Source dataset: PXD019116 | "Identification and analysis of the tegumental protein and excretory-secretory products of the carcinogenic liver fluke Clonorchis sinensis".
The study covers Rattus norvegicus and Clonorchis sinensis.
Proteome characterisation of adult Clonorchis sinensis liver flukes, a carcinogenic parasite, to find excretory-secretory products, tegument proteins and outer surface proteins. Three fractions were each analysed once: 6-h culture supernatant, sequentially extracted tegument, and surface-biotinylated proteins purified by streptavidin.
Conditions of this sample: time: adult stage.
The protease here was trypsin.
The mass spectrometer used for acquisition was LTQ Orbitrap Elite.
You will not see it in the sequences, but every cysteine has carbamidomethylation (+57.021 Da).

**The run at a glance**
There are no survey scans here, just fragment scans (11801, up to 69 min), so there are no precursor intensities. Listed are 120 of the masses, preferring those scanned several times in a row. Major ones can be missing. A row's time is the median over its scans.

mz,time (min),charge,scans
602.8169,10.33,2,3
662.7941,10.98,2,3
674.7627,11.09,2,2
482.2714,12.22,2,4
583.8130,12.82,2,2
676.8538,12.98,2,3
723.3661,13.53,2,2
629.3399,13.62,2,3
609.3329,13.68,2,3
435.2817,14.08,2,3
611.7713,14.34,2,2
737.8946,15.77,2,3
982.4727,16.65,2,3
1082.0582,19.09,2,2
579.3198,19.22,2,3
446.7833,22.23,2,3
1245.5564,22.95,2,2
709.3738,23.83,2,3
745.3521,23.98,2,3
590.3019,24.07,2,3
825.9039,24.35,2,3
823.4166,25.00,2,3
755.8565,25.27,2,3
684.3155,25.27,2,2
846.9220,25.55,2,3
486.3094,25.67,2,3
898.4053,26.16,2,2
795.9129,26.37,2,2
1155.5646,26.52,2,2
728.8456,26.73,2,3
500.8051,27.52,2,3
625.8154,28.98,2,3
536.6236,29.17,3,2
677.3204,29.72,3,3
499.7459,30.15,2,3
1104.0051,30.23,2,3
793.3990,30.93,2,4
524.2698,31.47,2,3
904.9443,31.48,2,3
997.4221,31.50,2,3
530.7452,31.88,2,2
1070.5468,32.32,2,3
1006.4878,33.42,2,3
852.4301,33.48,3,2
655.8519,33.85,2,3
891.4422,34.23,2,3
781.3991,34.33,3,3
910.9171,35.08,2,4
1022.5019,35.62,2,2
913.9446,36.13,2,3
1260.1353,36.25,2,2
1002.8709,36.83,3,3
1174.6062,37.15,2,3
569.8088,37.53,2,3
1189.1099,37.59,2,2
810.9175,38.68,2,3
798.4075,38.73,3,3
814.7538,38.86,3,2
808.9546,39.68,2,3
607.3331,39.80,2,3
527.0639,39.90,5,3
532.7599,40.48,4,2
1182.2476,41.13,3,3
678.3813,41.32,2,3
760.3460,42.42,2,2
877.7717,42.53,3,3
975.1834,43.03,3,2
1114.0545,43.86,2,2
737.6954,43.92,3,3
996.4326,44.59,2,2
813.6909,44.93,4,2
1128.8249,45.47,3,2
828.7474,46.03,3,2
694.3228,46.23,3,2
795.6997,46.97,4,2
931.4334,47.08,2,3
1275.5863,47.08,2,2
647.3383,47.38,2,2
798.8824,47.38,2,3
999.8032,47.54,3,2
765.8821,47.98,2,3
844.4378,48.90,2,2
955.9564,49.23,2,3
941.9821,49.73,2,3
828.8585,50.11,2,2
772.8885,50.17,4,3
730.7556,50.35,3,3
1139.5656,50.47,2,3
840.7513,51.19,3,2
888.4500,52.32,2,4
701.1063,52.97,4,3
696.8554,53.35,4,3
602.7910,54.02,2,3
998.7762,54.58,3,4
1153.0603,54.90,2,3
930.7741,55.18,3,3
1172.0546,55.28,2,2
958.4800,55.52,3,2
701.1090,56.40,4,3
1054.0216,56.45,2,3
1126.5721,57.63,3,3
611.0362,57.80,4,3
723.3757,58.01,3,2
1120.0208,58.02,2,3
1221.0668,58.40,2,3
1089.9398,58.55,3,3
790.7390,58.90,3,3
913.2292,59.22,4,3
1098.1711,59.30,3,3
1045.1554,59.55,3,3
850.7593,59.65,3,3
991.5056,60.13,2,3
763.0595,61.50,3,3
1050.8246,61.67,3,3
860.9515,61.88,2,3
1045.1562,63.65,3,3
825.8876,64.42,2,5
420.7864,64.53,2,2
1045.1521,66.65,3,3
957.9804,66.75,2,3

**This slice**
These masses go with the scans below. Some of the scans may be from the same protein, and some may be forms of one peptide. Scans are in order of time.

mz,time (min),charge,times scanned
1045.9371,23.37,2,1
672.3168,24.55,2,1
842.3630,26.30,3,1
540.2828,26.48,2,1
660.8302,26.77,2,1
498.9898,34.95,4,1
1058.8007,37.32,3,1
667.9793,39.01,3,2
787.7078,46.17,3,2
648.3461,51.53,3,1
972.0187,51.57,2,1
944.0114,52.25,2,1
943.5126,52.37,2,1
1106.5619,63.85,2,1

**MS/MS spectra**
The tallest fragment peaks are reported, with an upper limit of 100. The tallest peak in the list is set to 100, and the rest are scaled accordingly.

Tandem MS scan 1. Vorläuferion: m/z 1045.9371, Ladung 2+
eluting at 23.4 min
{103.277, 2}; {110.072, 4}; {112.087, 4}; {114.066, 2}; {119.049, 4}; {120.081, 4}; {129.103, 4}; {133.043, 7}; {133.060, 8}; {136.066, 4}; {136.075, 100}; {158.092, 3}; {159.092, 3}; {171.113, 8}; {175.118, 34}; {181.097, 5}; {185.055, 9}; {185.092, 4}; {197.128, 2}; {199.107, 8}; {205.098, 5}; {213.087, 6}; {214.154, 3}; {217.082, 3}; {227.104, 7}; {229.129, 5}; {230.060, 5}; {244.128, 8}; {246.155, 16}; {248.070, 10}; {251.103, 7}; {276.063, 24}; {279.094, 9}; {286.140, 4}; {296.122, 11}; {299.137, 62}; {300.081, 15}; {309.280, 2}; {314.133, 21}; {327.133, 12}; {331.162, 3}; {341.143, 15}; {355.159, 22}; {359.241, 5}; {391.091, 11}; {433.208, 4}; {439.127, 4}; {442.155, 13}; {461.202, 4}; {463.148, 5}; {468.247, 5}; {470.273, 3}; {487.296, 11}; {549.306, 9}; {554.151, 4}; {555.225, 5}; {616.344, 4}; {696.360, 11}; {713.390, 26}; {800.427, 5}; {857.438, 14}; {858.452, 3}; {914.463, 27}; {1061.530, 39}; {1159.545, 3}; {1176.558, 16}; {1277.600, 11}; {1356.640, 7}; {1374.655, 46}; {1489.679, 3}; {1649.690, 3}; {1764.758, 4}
First choice: YYDCDPTDFGGSPEQIAR
ID confidence: confident
From: beta-N-acetylhexosaminidase (CSKR_107097, A0A8T1MII2)
Ions assigned: immonium Y = 136.075 | a2 = 299.137 | y13 = 1374.655 | y10 = 1061.530 | y1 = 175.118 | y9 = 914.463 | y6 = 713.390 | int DC = 276.063 | int PEQ = 355.159 | int DPT = 314.133 | y2 = 246.155 | y11 = 1176.558 | y8 = 857.438 | b3 = 442.155 | b2 = 327.133 | y4 = 487.296 | y6-NH3 = 696.360 | y12 = 1277.600 | int DPT-H2O = 296.122 | int DCD = 391.091 | int DC-CO = 248.070 | int YD = 279.094 | int PT = 199.107 | int PT-CO = 171.113 | int YD-CO = 251.103 | immonium C(cam) = 133.043 | y13-H2O = 1356.640 | int PE = 227.104 | int DP = 213.087 | y7 = 800.427 | int PT-H2O = 181.097 | y3 = 359.241 | int FG = 205.098 | y2-NH3 = 229.129 | int SP = 185.092 | immonium R-NH3 = 112.087 | int YDCD = 554.151 | immonium F = 120.081 | int YDC = 439.127 | y5 = 616.344 | int PTDF = 461.202 | y16 = 1764.758 | y11-NH3 = 1159.545 | y4-NH3 = 470.273 | y14 = 1489.679 | y15 = 1649.690 | y1-NH3 = 158.092 | int TD = 217.082

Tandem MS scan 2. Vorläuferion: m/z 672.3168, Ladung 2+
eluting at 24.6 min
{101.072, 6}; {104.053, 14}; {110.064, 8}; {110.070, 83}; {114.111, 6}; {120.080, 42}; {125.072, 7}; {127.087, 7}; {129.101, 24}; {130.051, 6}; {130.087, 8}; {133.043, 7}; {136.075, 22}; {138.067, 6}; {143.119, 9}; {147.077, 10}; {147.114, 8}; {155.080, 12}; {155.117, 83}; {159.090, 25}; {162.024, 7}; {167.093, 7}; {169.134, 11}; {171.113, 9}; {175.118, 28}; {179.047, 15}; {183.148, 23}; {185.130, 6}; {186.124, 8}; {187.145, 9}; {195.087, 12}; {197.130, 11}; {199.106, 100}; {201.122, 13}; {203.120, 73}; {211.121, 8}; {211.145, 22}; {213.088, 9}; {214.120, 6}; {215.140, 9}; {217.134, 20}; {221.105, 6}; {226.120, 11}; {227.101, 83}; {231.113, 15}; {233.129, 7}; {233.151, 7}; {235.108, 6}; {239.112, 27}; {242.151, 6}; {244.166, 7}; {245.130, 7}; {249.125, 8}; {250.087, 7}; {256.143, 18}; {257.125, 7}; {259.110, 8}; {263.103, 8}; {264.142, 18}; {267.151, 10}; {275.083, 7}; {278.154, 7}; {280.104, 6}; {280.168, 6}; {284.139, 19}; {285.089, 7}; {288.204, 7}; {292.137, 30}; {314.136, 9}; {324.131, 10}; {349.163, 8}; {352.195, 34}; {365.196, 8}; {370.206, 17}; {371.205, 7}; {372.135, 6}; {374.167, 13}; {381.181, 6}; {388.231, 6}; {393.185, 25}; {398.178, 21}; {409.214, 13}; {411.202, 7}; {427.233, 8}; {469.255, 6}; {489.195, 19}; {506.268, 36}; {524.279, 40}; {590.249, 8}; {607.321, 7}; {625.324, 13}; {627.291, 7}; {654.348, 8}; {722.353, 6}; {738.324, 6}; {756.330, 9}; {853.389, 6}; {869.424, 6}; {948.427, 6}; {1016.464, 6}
First choice: VMPEFDTPGHTL
ID confidence: confident
From: beta-N-acetylhexosaminidase (CSKR_107097, A0A8T1MII2)
Ions assigned: immonium H = 110.070 | a2 = 203.120 | immonium F = 120.080 | y5 = 524.279 | y5-H2O = 506.268 | y3-H2O = 352.195 | int PGH = 292.137 | int TPGH = 393.185 | int PEFD = 489.195 | y3 = 370.206 | b2 = 231.113 | immonium M = 104.053 | int PEF = 374.167 | y4-H2O = 409.214 | y6 = 625.324 | y2-H2O = 215.140 | y4 = 427.233 | y6-H2O = 607.321 | y2 = 233.151 | y7-H2O = 722.353 | y8-H2O = 869.424 | y9 = 1016.464

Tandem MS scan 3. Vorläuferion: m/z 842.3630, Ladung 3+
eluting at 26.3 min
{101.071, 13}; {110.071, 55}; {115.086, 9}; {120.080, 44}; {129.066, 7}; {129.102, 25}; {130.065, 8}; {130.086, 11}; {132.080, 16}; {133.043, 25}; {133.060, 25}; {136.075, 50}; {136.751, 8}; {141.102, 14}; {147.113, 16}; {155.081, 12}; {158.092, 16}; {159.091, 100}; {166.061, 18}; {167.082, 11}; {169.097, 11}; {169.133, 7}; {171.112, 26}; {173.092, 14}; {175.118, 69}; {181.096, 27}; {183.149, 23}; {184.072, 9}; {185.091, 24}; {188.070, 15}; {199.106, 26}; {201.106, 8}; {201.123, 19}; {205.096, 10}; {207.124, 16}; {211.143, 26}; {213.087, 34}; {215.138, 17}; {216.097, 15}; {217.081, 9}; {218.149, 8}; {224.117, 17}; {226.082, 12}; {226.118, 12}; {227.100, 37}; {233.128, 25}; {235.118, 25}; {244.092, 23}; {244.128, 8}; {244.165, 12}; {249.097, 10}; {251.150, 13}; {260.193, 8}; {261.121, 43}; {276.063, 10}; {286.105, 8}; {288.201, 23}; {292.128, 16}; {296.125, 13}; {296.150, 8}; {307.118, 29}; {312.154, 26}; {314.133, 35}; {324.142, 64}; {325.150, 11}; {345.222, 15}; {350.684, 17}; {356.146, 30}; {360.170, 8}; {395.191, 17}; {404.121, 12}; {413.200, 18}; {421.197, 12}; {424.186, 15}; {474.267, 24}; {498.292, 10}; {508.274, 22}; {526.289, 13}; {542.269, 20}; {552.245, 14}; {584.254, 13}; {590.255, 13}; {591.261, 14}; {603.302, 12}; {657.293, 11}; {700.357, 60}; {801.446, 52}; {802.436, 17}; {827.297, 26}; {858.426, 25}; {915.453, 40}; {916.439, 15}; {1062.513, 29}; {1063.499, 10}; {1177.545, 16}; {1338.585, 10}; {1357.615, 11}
First choice: WHPYYQCDPTDFGGTPEEVAR
ID confidence: confident
From: beta-N-acetylhexosaminidase (CSKR_107097, A0A8T1MII2)
Ions assigned: immonium W = 159.091 | y1 = 175.118 | b2 = 324.142 | y6 = 700.357 | immonium H = 110.071 | immonium Y = 136.075 | immonium F = 120.080 | y9 = 915.453 | int DPT = 314.133 | int PEE = 356.146 | y10 = 1062.513 | int PYYQCD = 827.297 | immonium C(cam) = 133.043 | y8 = 858.426 | y4 = 474.267 | y6++ = 350.684 | y11 = 1177.545 | y1-NH3 = 158.092 | int GGT = 216.097 | y3 = 345.222 | int PYY = 424.186 | int PYYQ = 552.245 | immonium Q = 101.071 | int DPT-H2O = 296.125 | b4 = 584.254 | y5 = 603.302 | int QCD = 404.121 | b3 = 421.197 | y13-H2O = 1357.615 | a2 = 296.150

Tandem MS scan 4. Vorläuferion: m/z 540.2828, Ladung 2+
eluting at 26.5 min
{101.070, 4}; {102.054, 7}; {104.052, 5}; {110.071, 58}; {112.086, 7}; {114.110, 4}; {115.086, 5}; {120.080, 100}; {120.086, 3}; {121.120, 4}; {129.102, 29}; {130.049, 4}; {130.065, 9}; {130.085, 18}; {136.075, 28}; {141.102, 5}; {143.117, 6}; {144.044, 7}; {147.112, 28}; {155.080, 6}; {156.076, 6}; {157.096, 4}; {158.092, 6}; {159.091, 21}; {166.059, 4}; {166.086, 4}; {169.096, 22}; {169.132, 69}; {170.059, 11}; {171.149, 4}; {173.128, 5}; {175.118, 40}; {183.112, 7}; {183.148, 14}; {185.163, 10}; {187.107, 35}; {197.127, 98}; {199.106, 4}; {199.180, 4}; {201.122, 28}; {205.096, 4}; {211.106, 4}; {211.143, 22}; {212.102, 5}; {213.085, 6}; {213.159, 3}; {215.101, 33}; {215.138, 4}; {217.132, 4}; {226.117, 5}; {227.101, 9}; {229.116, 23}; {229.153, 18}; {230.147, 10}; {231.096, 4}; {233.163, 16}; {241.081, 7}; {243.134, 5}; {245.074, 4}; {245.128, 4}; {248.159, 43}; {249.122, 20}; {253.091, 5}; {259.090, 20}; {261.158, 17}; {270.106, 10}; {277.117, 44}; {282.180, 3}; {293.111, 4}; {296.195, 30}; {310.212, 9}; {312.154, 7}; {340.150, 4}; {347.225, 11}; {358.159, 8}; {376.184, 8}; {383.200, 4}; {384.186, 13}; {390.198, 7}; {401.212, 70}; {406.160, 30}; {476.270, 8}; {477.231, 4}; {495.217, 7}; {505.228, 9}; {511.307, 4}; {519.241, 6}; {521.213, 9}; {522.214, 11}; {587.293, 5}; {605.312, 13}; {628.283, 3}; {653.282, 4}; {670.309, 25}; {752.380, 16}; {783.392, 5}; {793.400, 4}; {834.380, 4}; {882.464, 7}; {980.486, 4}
First choice: VDLFEEVTK
ID confidence: confident
From: beta-N-acetylhexosaminidase (CSKR_107097, A0A8T1MII2)
Ions assigned: immonium F = 120.080 | y2 = 248.159 | a2 = 187.107 | b2 = 215.101 | int FEE = 406.160 | y1-H2O = 129.102 | y1 = 147.112 | y1-NH3 = 130.085 | y6 = 752.380 | y5 = 605.312 | y3 = 347.225 | y2-H2O = 230.147 | int DLFE = 505.228 | int DLF = 376.184 | int EEV = 358.159 | y4 = 476.270 | int LFE = 390.198 | immonium E = 102.054 | int LFEE = 519.241 | y5-H2O = 587.293 | y8 = 980.486 | int EEV-H2O = 340.150

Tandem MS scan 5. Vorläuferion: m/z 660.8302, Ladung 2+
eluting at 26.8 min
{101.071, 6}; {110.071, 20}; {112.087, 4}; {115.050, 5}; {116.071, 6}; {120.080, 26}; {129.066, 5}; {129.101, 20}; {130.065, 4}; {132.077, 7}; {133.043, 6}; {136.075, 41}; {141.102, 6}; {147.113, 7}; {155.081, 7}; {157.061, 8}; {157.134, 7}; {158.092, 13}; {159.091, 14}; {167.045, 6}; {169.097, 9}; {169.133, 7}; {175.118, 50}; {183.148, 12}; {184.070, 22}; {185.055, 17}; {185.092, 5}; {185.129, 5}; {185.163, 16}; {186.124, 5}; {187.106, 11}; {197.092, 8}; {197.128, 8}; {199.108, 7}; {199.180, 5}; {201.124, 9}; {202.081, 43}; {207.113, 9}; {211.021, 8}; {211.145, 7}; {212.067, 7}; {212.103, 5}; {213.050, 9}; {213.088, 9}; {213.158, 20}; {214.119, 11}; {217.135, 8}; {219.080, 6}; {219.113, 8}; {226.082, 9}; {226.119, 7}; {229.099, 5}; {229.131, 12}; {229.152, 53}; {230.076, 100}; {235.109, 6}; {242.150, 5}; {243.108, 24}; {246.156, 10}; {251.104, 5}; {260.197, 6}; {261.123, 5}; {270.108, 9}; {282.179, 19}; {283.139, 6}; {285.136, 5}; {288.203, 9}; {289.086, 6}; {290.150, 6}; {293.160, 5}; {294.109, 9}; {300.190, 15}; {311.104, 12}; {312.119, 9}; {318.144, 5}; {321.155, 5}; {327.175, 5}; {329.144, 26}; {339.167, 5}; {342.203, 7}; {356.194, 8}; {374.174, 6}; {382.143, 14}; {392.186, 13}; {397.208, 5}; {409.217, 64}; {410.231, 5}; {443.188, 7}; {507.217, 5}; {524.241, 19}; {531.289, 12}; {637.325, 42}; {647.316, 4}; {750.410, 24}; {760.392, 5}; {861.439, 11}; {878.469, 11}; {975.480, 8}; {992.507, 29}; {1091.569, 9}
First choice: NDVNQILDYAR
ID confidence: confident
From: beta-N-acetylhexosaminidase (CSKR_107097, A0A8T1MII2)
Ions assigned: b2 = 230.076 | y3 = 409.217 | y1 = 175.118 | a2 = 202.081 | y5 = 637.325 | immonium Y = 136.075 | y8 = 992.507 | b3 = 329.144 | int NQ = 243.108 | y6 = 750.410 | y4 = 524.241 | y3-NH3 = 392.186 | y1-NH3 = 158.092 | y2-NH3 = 229.131 | y7 = 878.469 | y7-NH3 = 861.439 | int VN = 214.119 | y2 = 246.156 | b3-NH3 = 312.119 | b2-NH3 = 213.050 | y9 = 1091.569 | y8-NH3 = 975.480 | int NQI = 356.194 | int ILD = 342.203 | b4 = 443.188 | b2-H2O = 212.067 | immonium Q = 101.071 | int QI = 242.150 | y4-NH3 = 507.217 | int VN-CO = 186.124 | immonium R-NH3 = 112.087

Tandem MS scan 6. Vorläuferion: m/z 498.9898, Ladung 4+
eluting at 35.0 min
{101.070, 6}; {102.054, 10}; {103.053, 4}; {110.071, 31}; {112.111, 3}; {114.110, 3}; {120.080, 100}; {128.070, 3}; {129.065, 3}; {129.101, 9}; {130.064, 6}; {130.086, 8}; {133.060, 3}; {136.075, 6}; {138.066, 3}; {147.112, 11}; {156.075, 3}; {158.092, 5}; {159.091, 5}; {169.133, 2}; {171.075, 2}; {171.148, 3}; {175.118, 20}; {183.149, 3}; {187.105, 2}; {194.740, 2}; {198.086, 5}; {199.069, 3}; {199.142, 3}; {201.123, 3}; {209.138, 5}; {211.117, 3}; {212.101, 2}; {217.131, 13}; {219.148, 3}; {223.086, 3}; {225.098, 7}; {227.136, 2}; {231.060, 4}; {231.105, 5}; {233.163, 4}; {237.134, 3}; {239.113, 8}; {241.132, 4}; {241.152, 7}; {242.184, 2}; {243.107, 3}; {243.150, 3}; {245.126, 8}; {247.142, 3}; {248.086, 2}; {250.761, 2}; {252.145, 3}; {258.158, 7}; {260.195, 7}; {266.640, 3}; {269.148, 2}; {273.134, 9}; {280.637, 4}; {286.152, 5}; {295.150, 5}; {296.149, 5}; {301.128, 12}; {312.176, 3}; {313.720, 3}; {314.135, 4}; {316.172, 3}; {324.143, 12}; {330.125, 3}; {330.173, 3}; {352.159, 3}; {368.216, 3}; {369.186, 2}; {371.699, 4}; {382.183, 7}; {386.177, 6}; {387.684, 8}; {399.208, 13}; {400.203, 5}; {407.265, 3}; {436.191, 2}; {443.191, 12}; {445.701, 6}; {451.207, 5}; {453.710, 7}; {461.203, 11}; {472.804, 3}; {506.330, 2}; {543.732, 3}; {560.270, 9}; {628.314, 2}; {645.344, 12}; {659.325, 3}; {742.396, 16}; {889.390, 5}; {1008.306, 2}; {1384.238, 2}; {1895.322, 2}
First choice: HWHVVDDQSFPFVSHR
ID confidence: confident
From: beta-N-acetylhexosaminidase (CSKR_107097, A0A8T1MII2)
Ions assigned: immonium F = 120.080 | immonium H = 110.071 | y1 = 175.118 | y6 = 742.396 | y3 = 399.208 | int FP-CO = 217.131 | b3-H2O = 443.191 | y5 = 645.344 | b2 = 324.143 | b3 = 461.203 | b4 = 560.270 | b6++ = 387.684 | int FP = 245.126 | int SH = 225.098 | y3-NH3 = 382.183 | immonium Q = 101.070 | b7 = 889.390 | immonium W = 159.091 | y1-NH3 = 158.092 | y2-NH3 = 295.150 | int HV-CO = 209.138 | a2 = 296.149 | b3++ = 231.105 | int DD = 231.060 | b4++ = 280.637 | y6++ = 371.699 | int FV-CO = 219.148 | y2 = 312.176 | int HV = 237.134 | int FV = 247.142 | b5++ = 330.173 | int VV = 199.142 | int VV-CO = 171.148 | y5-NH3 = 628.314 | b7-H2O++ = 436.191 | int VS = 187.105

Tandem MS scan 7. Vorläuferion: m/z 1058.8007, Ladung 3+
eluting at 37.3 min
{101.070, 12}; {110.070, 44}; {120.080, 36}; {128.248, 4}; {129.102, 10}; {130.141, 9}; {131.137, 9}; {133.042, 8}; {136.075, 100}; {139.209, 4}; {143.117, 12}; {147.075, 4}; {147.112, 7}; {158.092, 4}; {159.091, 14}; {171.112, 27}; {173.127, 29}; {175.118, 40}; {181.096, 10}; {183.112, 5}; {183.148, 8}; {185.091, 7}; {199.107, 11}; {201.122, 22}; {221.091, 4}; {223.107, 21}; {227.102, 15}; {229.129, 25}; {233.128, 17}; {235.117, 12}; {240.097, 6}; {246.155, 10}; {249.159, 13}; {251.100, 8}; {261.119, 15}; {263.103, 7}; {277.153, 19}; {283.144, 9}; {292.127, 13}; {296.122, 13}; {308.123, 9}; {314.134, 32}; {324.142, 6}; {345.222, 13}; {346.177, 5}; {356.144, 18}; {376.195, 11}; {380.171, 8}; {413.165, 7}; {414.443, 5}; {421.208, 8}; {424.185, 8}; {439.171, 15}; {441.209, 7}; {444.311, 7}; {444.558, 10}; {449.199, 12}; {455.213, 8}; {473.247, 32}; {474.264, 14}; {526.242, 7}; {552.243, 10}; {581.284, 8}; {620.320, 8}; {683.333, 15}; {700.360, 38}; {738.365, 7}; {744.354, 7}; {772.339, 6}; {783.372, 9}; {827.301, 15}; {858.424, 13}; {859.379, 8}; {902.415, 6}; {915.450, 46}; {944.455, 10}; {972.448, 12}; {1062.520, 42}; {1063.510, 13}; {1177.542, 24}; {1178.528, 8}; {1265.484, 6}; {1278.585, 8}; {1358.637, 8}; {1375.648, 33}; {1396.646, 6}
First choice: ISYGIDWHPYYQCDPTDFGGTPEEVAR picked at isotope +1
ID confidence: probable
From: beta-N-acetylhexosaminidase (CSKR_107097, A0A8T1MII2)
Ions assigned: immonium Y = 136.075 | y9 = 915.450 | immonium H = 110.070 | y10 = 1062.520 | y1 = 175.118 | y6 = 700.360 | immonium F = 120.080 | y13 = 1375.648 | int DPT = 314.134 | a2 = 173.127 | int GI = 171.112 | y2-NH3 = 229.129 | y11 = 1177.542 | b2 = 201.122 | int SY-CO = 223.107 | int PEE = 356.144 | int PY-CO = 233.128 | int PYYQCD = 827.301 | int PE = 227.102 | int PY = 261.119 | int DWH = 439.171 | y6-NH3 = 683.333 | y4 = 474.264 | immonium W = 159.091 | y8 = 858.424 | y3 = 345.222 | int DPT-H2O = 296.122 | int YQ = 292.127 | int GI-CO = 143.117 | int HP = 235.117 | int YGID = 449.199 | immonium Q = 101.070 | b8 = 972.448 | int PT = 199.107 | int PYYQ = 552.243 | int PT-H2O = 181.096 | a8 = 944.455 | y2 = 246.155 | int SYG = 308.123 | b4 = 421.208 | y12 = 1278.585 | int PYY = 424.185 | int PEEV = 455.213 | immonium C(cam) = 133.042 | int SY = 251.100 | b9-H2O++ = 526.242 | int DF = 263.103 | int WH = 324.142 | b3-H2O = 346.177 | b2-H2O = 183.112 | y1-NH3 = 158.092 | int YG = 221.091

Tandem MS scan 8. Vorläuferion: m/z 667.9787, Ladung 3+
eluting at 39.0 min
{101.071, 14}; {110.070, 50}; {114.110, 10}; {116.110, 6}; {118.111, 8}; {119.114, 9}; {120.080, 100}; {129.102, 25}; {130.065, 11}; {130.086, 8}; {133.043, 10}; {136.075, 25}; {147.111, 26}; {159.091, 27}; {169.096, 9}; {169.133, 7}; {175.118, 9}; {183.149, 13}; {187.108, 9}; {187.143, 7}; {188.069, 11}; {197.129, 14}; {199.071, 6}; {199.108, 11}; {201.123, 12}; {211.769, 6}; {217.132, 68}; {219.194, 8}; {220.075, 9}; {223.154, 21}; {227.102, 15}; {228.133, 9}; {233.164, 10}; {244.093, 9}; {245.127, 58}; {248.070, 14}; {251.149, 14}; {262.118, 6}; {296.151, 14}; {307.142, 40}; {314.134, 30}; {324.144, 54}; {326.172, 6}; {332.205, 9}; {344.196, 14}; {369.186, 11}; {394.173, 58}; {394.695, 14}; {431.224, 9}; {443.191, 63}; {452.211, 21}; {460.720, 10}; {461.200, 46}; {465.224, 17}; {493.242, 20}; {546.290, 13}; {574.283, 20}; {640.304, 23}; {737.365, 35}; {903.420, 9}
First choice: HWHIVDDQSFPFVSCK
ID confidence: confident
From: beta-N-acetylhexosaminidase (CSKR_107097, A0A8T1MII2)
Ions assigned: immonium F = 120.080 | int FP-CO = 217.132 | b3-H2O = 443.191 | int FP = 245.127 | y3 = 394.173 | b2 = 324.144 | immonium H = 110.070 | b3 = 461.200 | y2 = 307.142 | y6 = 737.365 | immonium W = 159.091 | y1 = 147.111 | y1-H2O = 129.102 | y5 = 640.304 | b7++ = 452.211 | int HI-CO = 223.154 | b4 = 574.283 | y4 = 493.242 | int HI = 251.149 | immonium Q = 101.071 | a2 = 296.151 | int PFV = 344.196 | int SC = 248.070 | b6++ = 394.695 | a4 = 546.290 | y6++ = 369.186 | immonium C(cam) = 133.043 | b7 = 903.420 | int PFVS = 431.224 | int SC-CO = 220.075 | int VS = 187.108 | int DQ = 244.093 | int VS-H2O = 169.096 | y1-NH3 = 130.086

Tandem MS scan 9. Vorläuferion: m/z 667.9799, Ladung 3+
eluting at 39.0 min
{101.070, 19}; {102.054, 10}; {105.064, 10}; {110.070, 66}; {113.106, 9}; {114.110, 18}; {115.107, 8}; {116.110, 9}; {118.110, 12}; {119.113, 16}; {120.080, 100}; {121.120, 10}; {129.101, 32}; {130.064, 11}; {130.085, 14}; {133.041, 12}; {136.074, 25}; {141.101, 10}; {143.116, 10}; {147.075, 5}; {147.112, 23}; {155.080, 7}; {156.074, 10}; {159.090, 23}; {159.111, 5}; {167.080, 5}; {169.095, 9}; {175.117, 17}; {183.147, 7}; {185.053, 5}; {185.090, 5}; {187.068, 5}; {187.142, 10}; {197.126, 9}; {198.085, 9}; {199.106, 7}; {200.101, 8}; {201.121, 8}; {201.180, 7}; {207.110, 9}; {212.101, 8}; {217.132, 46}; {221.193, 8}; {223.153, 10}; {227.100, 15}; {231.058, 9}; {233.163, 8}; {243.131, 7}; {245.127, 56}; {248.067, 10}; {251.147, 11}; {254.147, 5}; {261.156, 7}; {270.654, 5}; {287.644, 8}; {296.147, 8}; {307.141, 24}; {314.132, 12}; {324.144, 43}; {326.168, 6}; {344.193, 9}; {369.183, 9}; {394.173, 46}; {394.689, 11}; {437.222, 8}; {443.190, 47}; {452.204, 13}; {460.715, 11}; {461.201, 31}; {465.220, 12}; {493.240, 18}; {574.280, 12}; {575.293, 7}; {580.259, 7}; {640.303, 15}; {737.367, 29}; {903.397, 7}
Same precursor as scan 8 and at about the same time. Shared peaks include scan 8's b7++, y1, y2, y3, y4, y5, y6 and y6++.
First choice: HWHIVDDQSFPFVSCK
ID confidence: confident
From: beta-N-acetylhexosaminidase (CSKR_107097, A0A8T1MII2)
Ions assigned: immonium F = 120.080 | immonium H = 110.070 | int FP = 245.127 | b3-H2O = 443.190 | int FP-CO = 217.132 | y3 = 394.173 | b2 = 324.144 | y1-H2O = 129.101 | b3 = 461.201 | y6 = 737.367 | y2 = 307.141 | y1 = 147.112 | immonium W = 159.090 | immonium Q = 101.070 | y4 = 493.240 | y5 = 640.303 | y1-NH3 = 130.085 | b7++ = 452.204 | b4 = 574.280 | immonium C(cam) = 133.041 | int HI = 251.147 | b6++ = 394.689 | int SC = 248.067 | int HI-CO = 223.153 | int PFV = 344.193 | y6++ = 369.183 | int DD = 231.058 | b4++ = 287.644 | a2 = 296.147 | b7 = 903.397

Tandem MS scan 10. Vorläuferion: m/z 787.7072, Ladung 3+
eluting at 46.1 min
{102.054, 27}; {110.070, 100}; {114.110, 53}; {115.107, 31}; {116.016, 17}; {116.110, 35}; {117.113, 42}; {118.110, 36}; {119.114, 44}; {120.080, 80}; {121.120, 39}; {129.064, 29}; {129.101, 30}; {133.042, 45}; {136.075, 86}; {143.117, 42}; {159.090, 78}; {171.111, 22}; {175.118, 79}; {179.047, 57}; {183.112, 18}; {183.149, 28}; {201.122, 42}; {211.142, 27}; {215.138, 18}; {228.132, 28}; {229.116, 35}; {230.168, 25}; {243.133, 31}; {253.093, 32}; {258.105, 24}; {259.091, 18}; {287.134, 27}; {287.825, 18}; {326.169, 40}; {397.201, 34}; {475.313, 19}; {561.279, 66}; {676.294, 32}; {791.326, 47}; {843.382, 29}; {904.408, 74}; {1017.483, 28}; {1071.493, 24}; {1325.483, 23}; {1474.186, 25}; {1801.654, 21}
First choice: IDVQHSYLDCLILDDAWER
ID confidence: probable
From: beta-N-acetylhexosaminidase (CSKR_107097, A0A8T1MII2)
Ions assigned: immonium H = 110.070 | immonium Y = 136.075 | y1 = 175.118 | immonium W = 159.090 | y7 = 904.408 | y4 = 561.279 | y6 = 791.326 | immonium C(cam) = 133.042 | a2 = 201.122 | b2 = 229.116 | y5 = 676.294 | b7 = 843.382 | y8 = 1017.483 | y2-NH3 = 287.134 | immonium E = 102.054 | b9 = 1071.493

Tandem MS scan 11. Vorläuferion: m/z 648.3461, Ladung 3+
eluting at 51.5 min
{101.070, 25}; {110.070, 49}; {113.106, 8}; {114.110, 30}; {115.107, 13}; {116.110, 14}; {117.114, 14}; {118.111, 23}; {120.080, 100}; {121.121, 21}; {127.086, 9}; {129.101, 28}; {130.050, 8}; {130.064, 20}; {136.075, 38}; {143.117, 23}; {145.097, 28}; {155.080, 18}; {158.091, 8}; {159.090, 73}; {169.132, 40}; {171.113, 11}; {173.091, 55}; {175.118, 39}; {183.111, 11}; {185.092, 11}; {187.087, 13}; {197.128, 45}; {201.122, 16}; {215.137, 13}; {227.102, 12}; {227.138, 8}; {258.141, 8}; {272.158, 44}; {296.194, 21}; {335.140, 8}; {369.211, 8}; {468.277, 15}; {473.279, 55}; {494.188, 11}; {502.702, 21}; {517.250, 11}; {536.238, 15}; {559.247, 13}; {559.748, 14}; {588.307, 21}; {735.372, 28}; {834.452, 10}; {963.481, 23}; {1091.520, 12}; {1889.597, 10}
First choice: TAVVPVVWQEVFDQGLR
ID confidence: confident
From: beta-N-acetylhexosaminidase (CSKR_107097, A0A8T1MII2)
Ions assigned: immonium F = 120.080 | immonium W = 159.090 | b2 = 173.091 | y4 = 473.279 | int VP = 197.128 | b3 = 272.158 | int VP-CO = 169.132 | y1 = 175.118 | a2 = 145.097 | y6 = 735.372 | immonium Q = 101.070 | y8 = 963.481 | int AV-CO = 143.117 | int VVP = 296.194 | y5 = 588.307 | b2-H2O = 155.080 | b5 = 468.277 | int AV = 171.113 | y1-NH3 = 158.091

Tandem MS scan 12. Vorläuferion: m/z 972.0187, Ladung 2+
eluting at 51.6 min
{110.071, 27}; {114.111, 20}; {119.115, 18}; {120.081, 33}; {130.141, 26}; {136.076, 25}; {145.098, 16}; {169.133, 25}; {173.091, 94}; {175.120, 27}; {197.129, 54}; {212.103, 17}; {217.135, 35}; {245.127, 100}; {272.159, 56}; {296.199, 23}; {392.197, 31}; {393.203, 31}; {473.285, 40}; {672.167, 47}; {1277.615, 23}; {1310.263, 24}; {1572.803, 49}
Same neutral mass as scan 11, at another charge and at about the same time. Shared peaks include that scan's b2, b3, y1 and y4.
First choice: TAVVPVVWQEVFDQGLR
ID confidence: probable
From: beta-N-acetylhexosaminidase (CSKR_107097, A0A8T1MII2)
Ions assigned: b2 = 173.091 | b3 = 272.159 | int VP = 197.129 | y13 = 1572.803 | y4 = 473.285 | immonium F = 120.081 | y1 = 175.120 | int VP-CO = 169.133 | y10 = 1277.615 | a2 = 145.098

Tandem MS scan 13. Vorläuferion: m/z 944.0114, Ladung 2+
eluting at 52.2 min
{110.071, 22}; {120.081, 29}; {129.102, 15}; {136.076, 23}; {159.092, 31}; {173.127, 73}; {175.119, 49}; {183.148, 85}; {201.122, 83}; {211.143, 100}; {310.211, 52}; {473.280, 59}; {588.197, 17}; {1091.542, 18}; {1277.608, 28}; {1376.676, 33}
First choice: TVVPIVWQEVFDQGLR picked at isotope +1
ID confidence: probable
From: beta-N-acetylhexosaminidase (CSKR_107097, A0A8T1MII2)
Ions assigned: int PI = 211.143 | int PI-CO = 183.148 | b2 = 201.122 | a2 = 173.127 | y4 = 473.280 | int VPI = 310.211 | y1 = 175.119 | y11 = 1376.676 | immonium W = 159.092 | immonium F = 120.081 | y10 = 1277.608 | y9 = 1091.542

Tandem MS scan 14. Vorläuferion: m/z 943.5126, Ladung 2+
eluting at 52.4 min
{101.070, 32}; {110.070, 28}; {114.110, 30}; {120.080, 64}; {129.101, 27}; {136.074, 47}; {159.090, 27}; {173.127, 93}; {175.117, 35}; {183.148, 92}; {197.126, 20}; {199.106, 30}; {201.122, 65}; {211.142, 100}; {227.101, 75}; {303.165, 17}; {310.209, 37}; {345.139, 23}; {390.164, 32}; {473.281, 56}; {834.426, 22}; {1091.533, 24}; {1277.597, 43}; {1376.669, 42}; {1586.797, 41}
First choice: TVVPIVWQEVFDQGLR
ID confidence: probable
From: beta-N-acetylhexosaminidase (CSKR_107097, A0A8T1MII2)
Ions assigned: a2 = 173.127 | b2 = 201.122 | immonium F = 120.080 | y4 = 473.281 | y10 = 1277.597 | y11 = 1376.669 | y13 = 1586.797 | int VPI = 310.209 | y1 = 175.117 | immonium Q = 101.070 | immonium W = 159.090 | y9 = 1091.533 | y7 = 834.426

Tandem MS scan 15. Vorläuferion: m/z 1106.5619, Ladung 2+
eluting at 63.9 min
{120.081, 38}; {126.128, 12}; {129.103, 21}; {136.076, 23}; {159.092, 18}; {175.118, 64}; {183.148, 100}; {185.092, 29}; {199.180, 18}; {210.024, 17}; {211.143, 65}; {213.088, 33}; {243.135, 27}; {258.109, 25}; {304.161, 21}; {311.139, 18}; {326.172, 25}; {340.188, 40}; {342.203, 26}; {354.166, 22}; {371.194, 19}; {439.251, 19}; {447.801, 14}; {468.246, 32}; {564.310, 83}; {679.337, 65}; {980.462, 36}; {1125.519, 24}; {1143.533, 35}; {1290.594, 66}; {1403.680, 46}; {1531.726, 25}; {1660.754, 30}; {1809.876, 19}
First choice: LLDPIEQIFYSVDDLFER
ID confidence: confident
From: Rab GDP dissociation inhibitor (CSKR_109567, A0A3R7G8T9)
Ions assigned: int PI-CO = 183.148 | y4 = 564.310 | y10 = 1290.594 | int PI = 211.143 | y5 = 679.337 | y1 = 175.118 | y11 = 1403.680 | int PIE = 340.188 | immonium F = 120.081 | y8 = 980.462 | y9 = 1143.533 | int DP = 213.088 | int PIEQ = 468.246 | y13 = 1660.754 | int DP-CO = 185.092 | b3 = 342.203 | y12 = 1531.726 | int EQ = 258.109 | int LDP = 326.172 | y9-H2O = 1125.519 | immonium Y = 136.076 | y2 = 304.161 | b4 = 439.251 | int FY = 311.139 | a2 = 199.180

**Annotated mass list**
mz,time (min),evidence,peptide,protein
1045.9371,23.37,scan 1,YYDCDPTDFGGSPEQIAR,beta-N-acetylhexosaminidase (A0A8T1MII2)
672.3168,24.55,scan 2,VMPEFDTPGHTL,beta-N-acetylhexosaminidase (A0A8T1MII2)
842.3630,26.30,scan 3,WHPYYQCDPTDFGGTPEEVAR,beta-N-acetylhexosaminidase (A0A8T1MII2)
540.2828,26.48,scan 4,VDLFEEVTK,beta-N-acetylhexosaminidase (A0A8T1MII2)
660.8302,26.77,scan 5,NDVNQILDYAR,beta-N-acetylhexosaminidase (A0A8T1MII2)
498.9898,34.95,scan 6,HWHVVDDQSFPFVSHR,beta-N-acetylhexosaminidase (A0A8T1MII2)
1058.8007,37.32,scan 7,ISYGIDWHPYYQCDPTDFGGTPEEVAR picked at isotope +1,beta-N-acetylhexosaminidase (A0A8T1MII2)
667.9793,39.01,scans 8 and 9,HWHIVDDQSFPFVSCK,beta-N-acetylhexosaminidase (A0A8T1MII2)
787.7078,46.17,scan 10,IDVQHSYLDCLILDDAWER,beta-N-acetylhexosaminidase (A0A8T1MII2)
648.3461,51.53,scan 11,TAVVPVVWQEVFDQGLR,beta-N-acetylhexosaminidase (A0A8T1MII2)
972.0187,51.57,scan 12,TAVVPVVWQEVFDQGLR,beta-N-acetylhexosaminidase (A0A8T1MII2)
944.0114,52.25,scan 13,TVVPIVWQEVFDQGLR picked at isotope +1,beta-N-acetylhexosaminidase (A0A8T1MII2)
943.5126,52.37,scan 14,TVVPIVWQEVFDQGLR,beta-N-acetylhexosaminidase (A0A8T1MII2)
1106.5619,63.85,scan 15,LLDPIEQIFYSVDDLFER,Rab GDP dissociation inhibitor (A0A3R7G8T9)

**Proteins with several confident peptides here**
- Scans 1, 2, 3, 4, 5, 6, 7, 8, 9, 10, 11, 12, 13 and 14: 11 peptides of beta-N-acetylhexosaminidase (CSKR_107097, A0A8T1MII2). These scans cover residues 192-207, 243-254, 292-300, 362-377, 425-442, 521-539, 675-690, 710-720, 844-860 and 899-925 of its 1092 residues.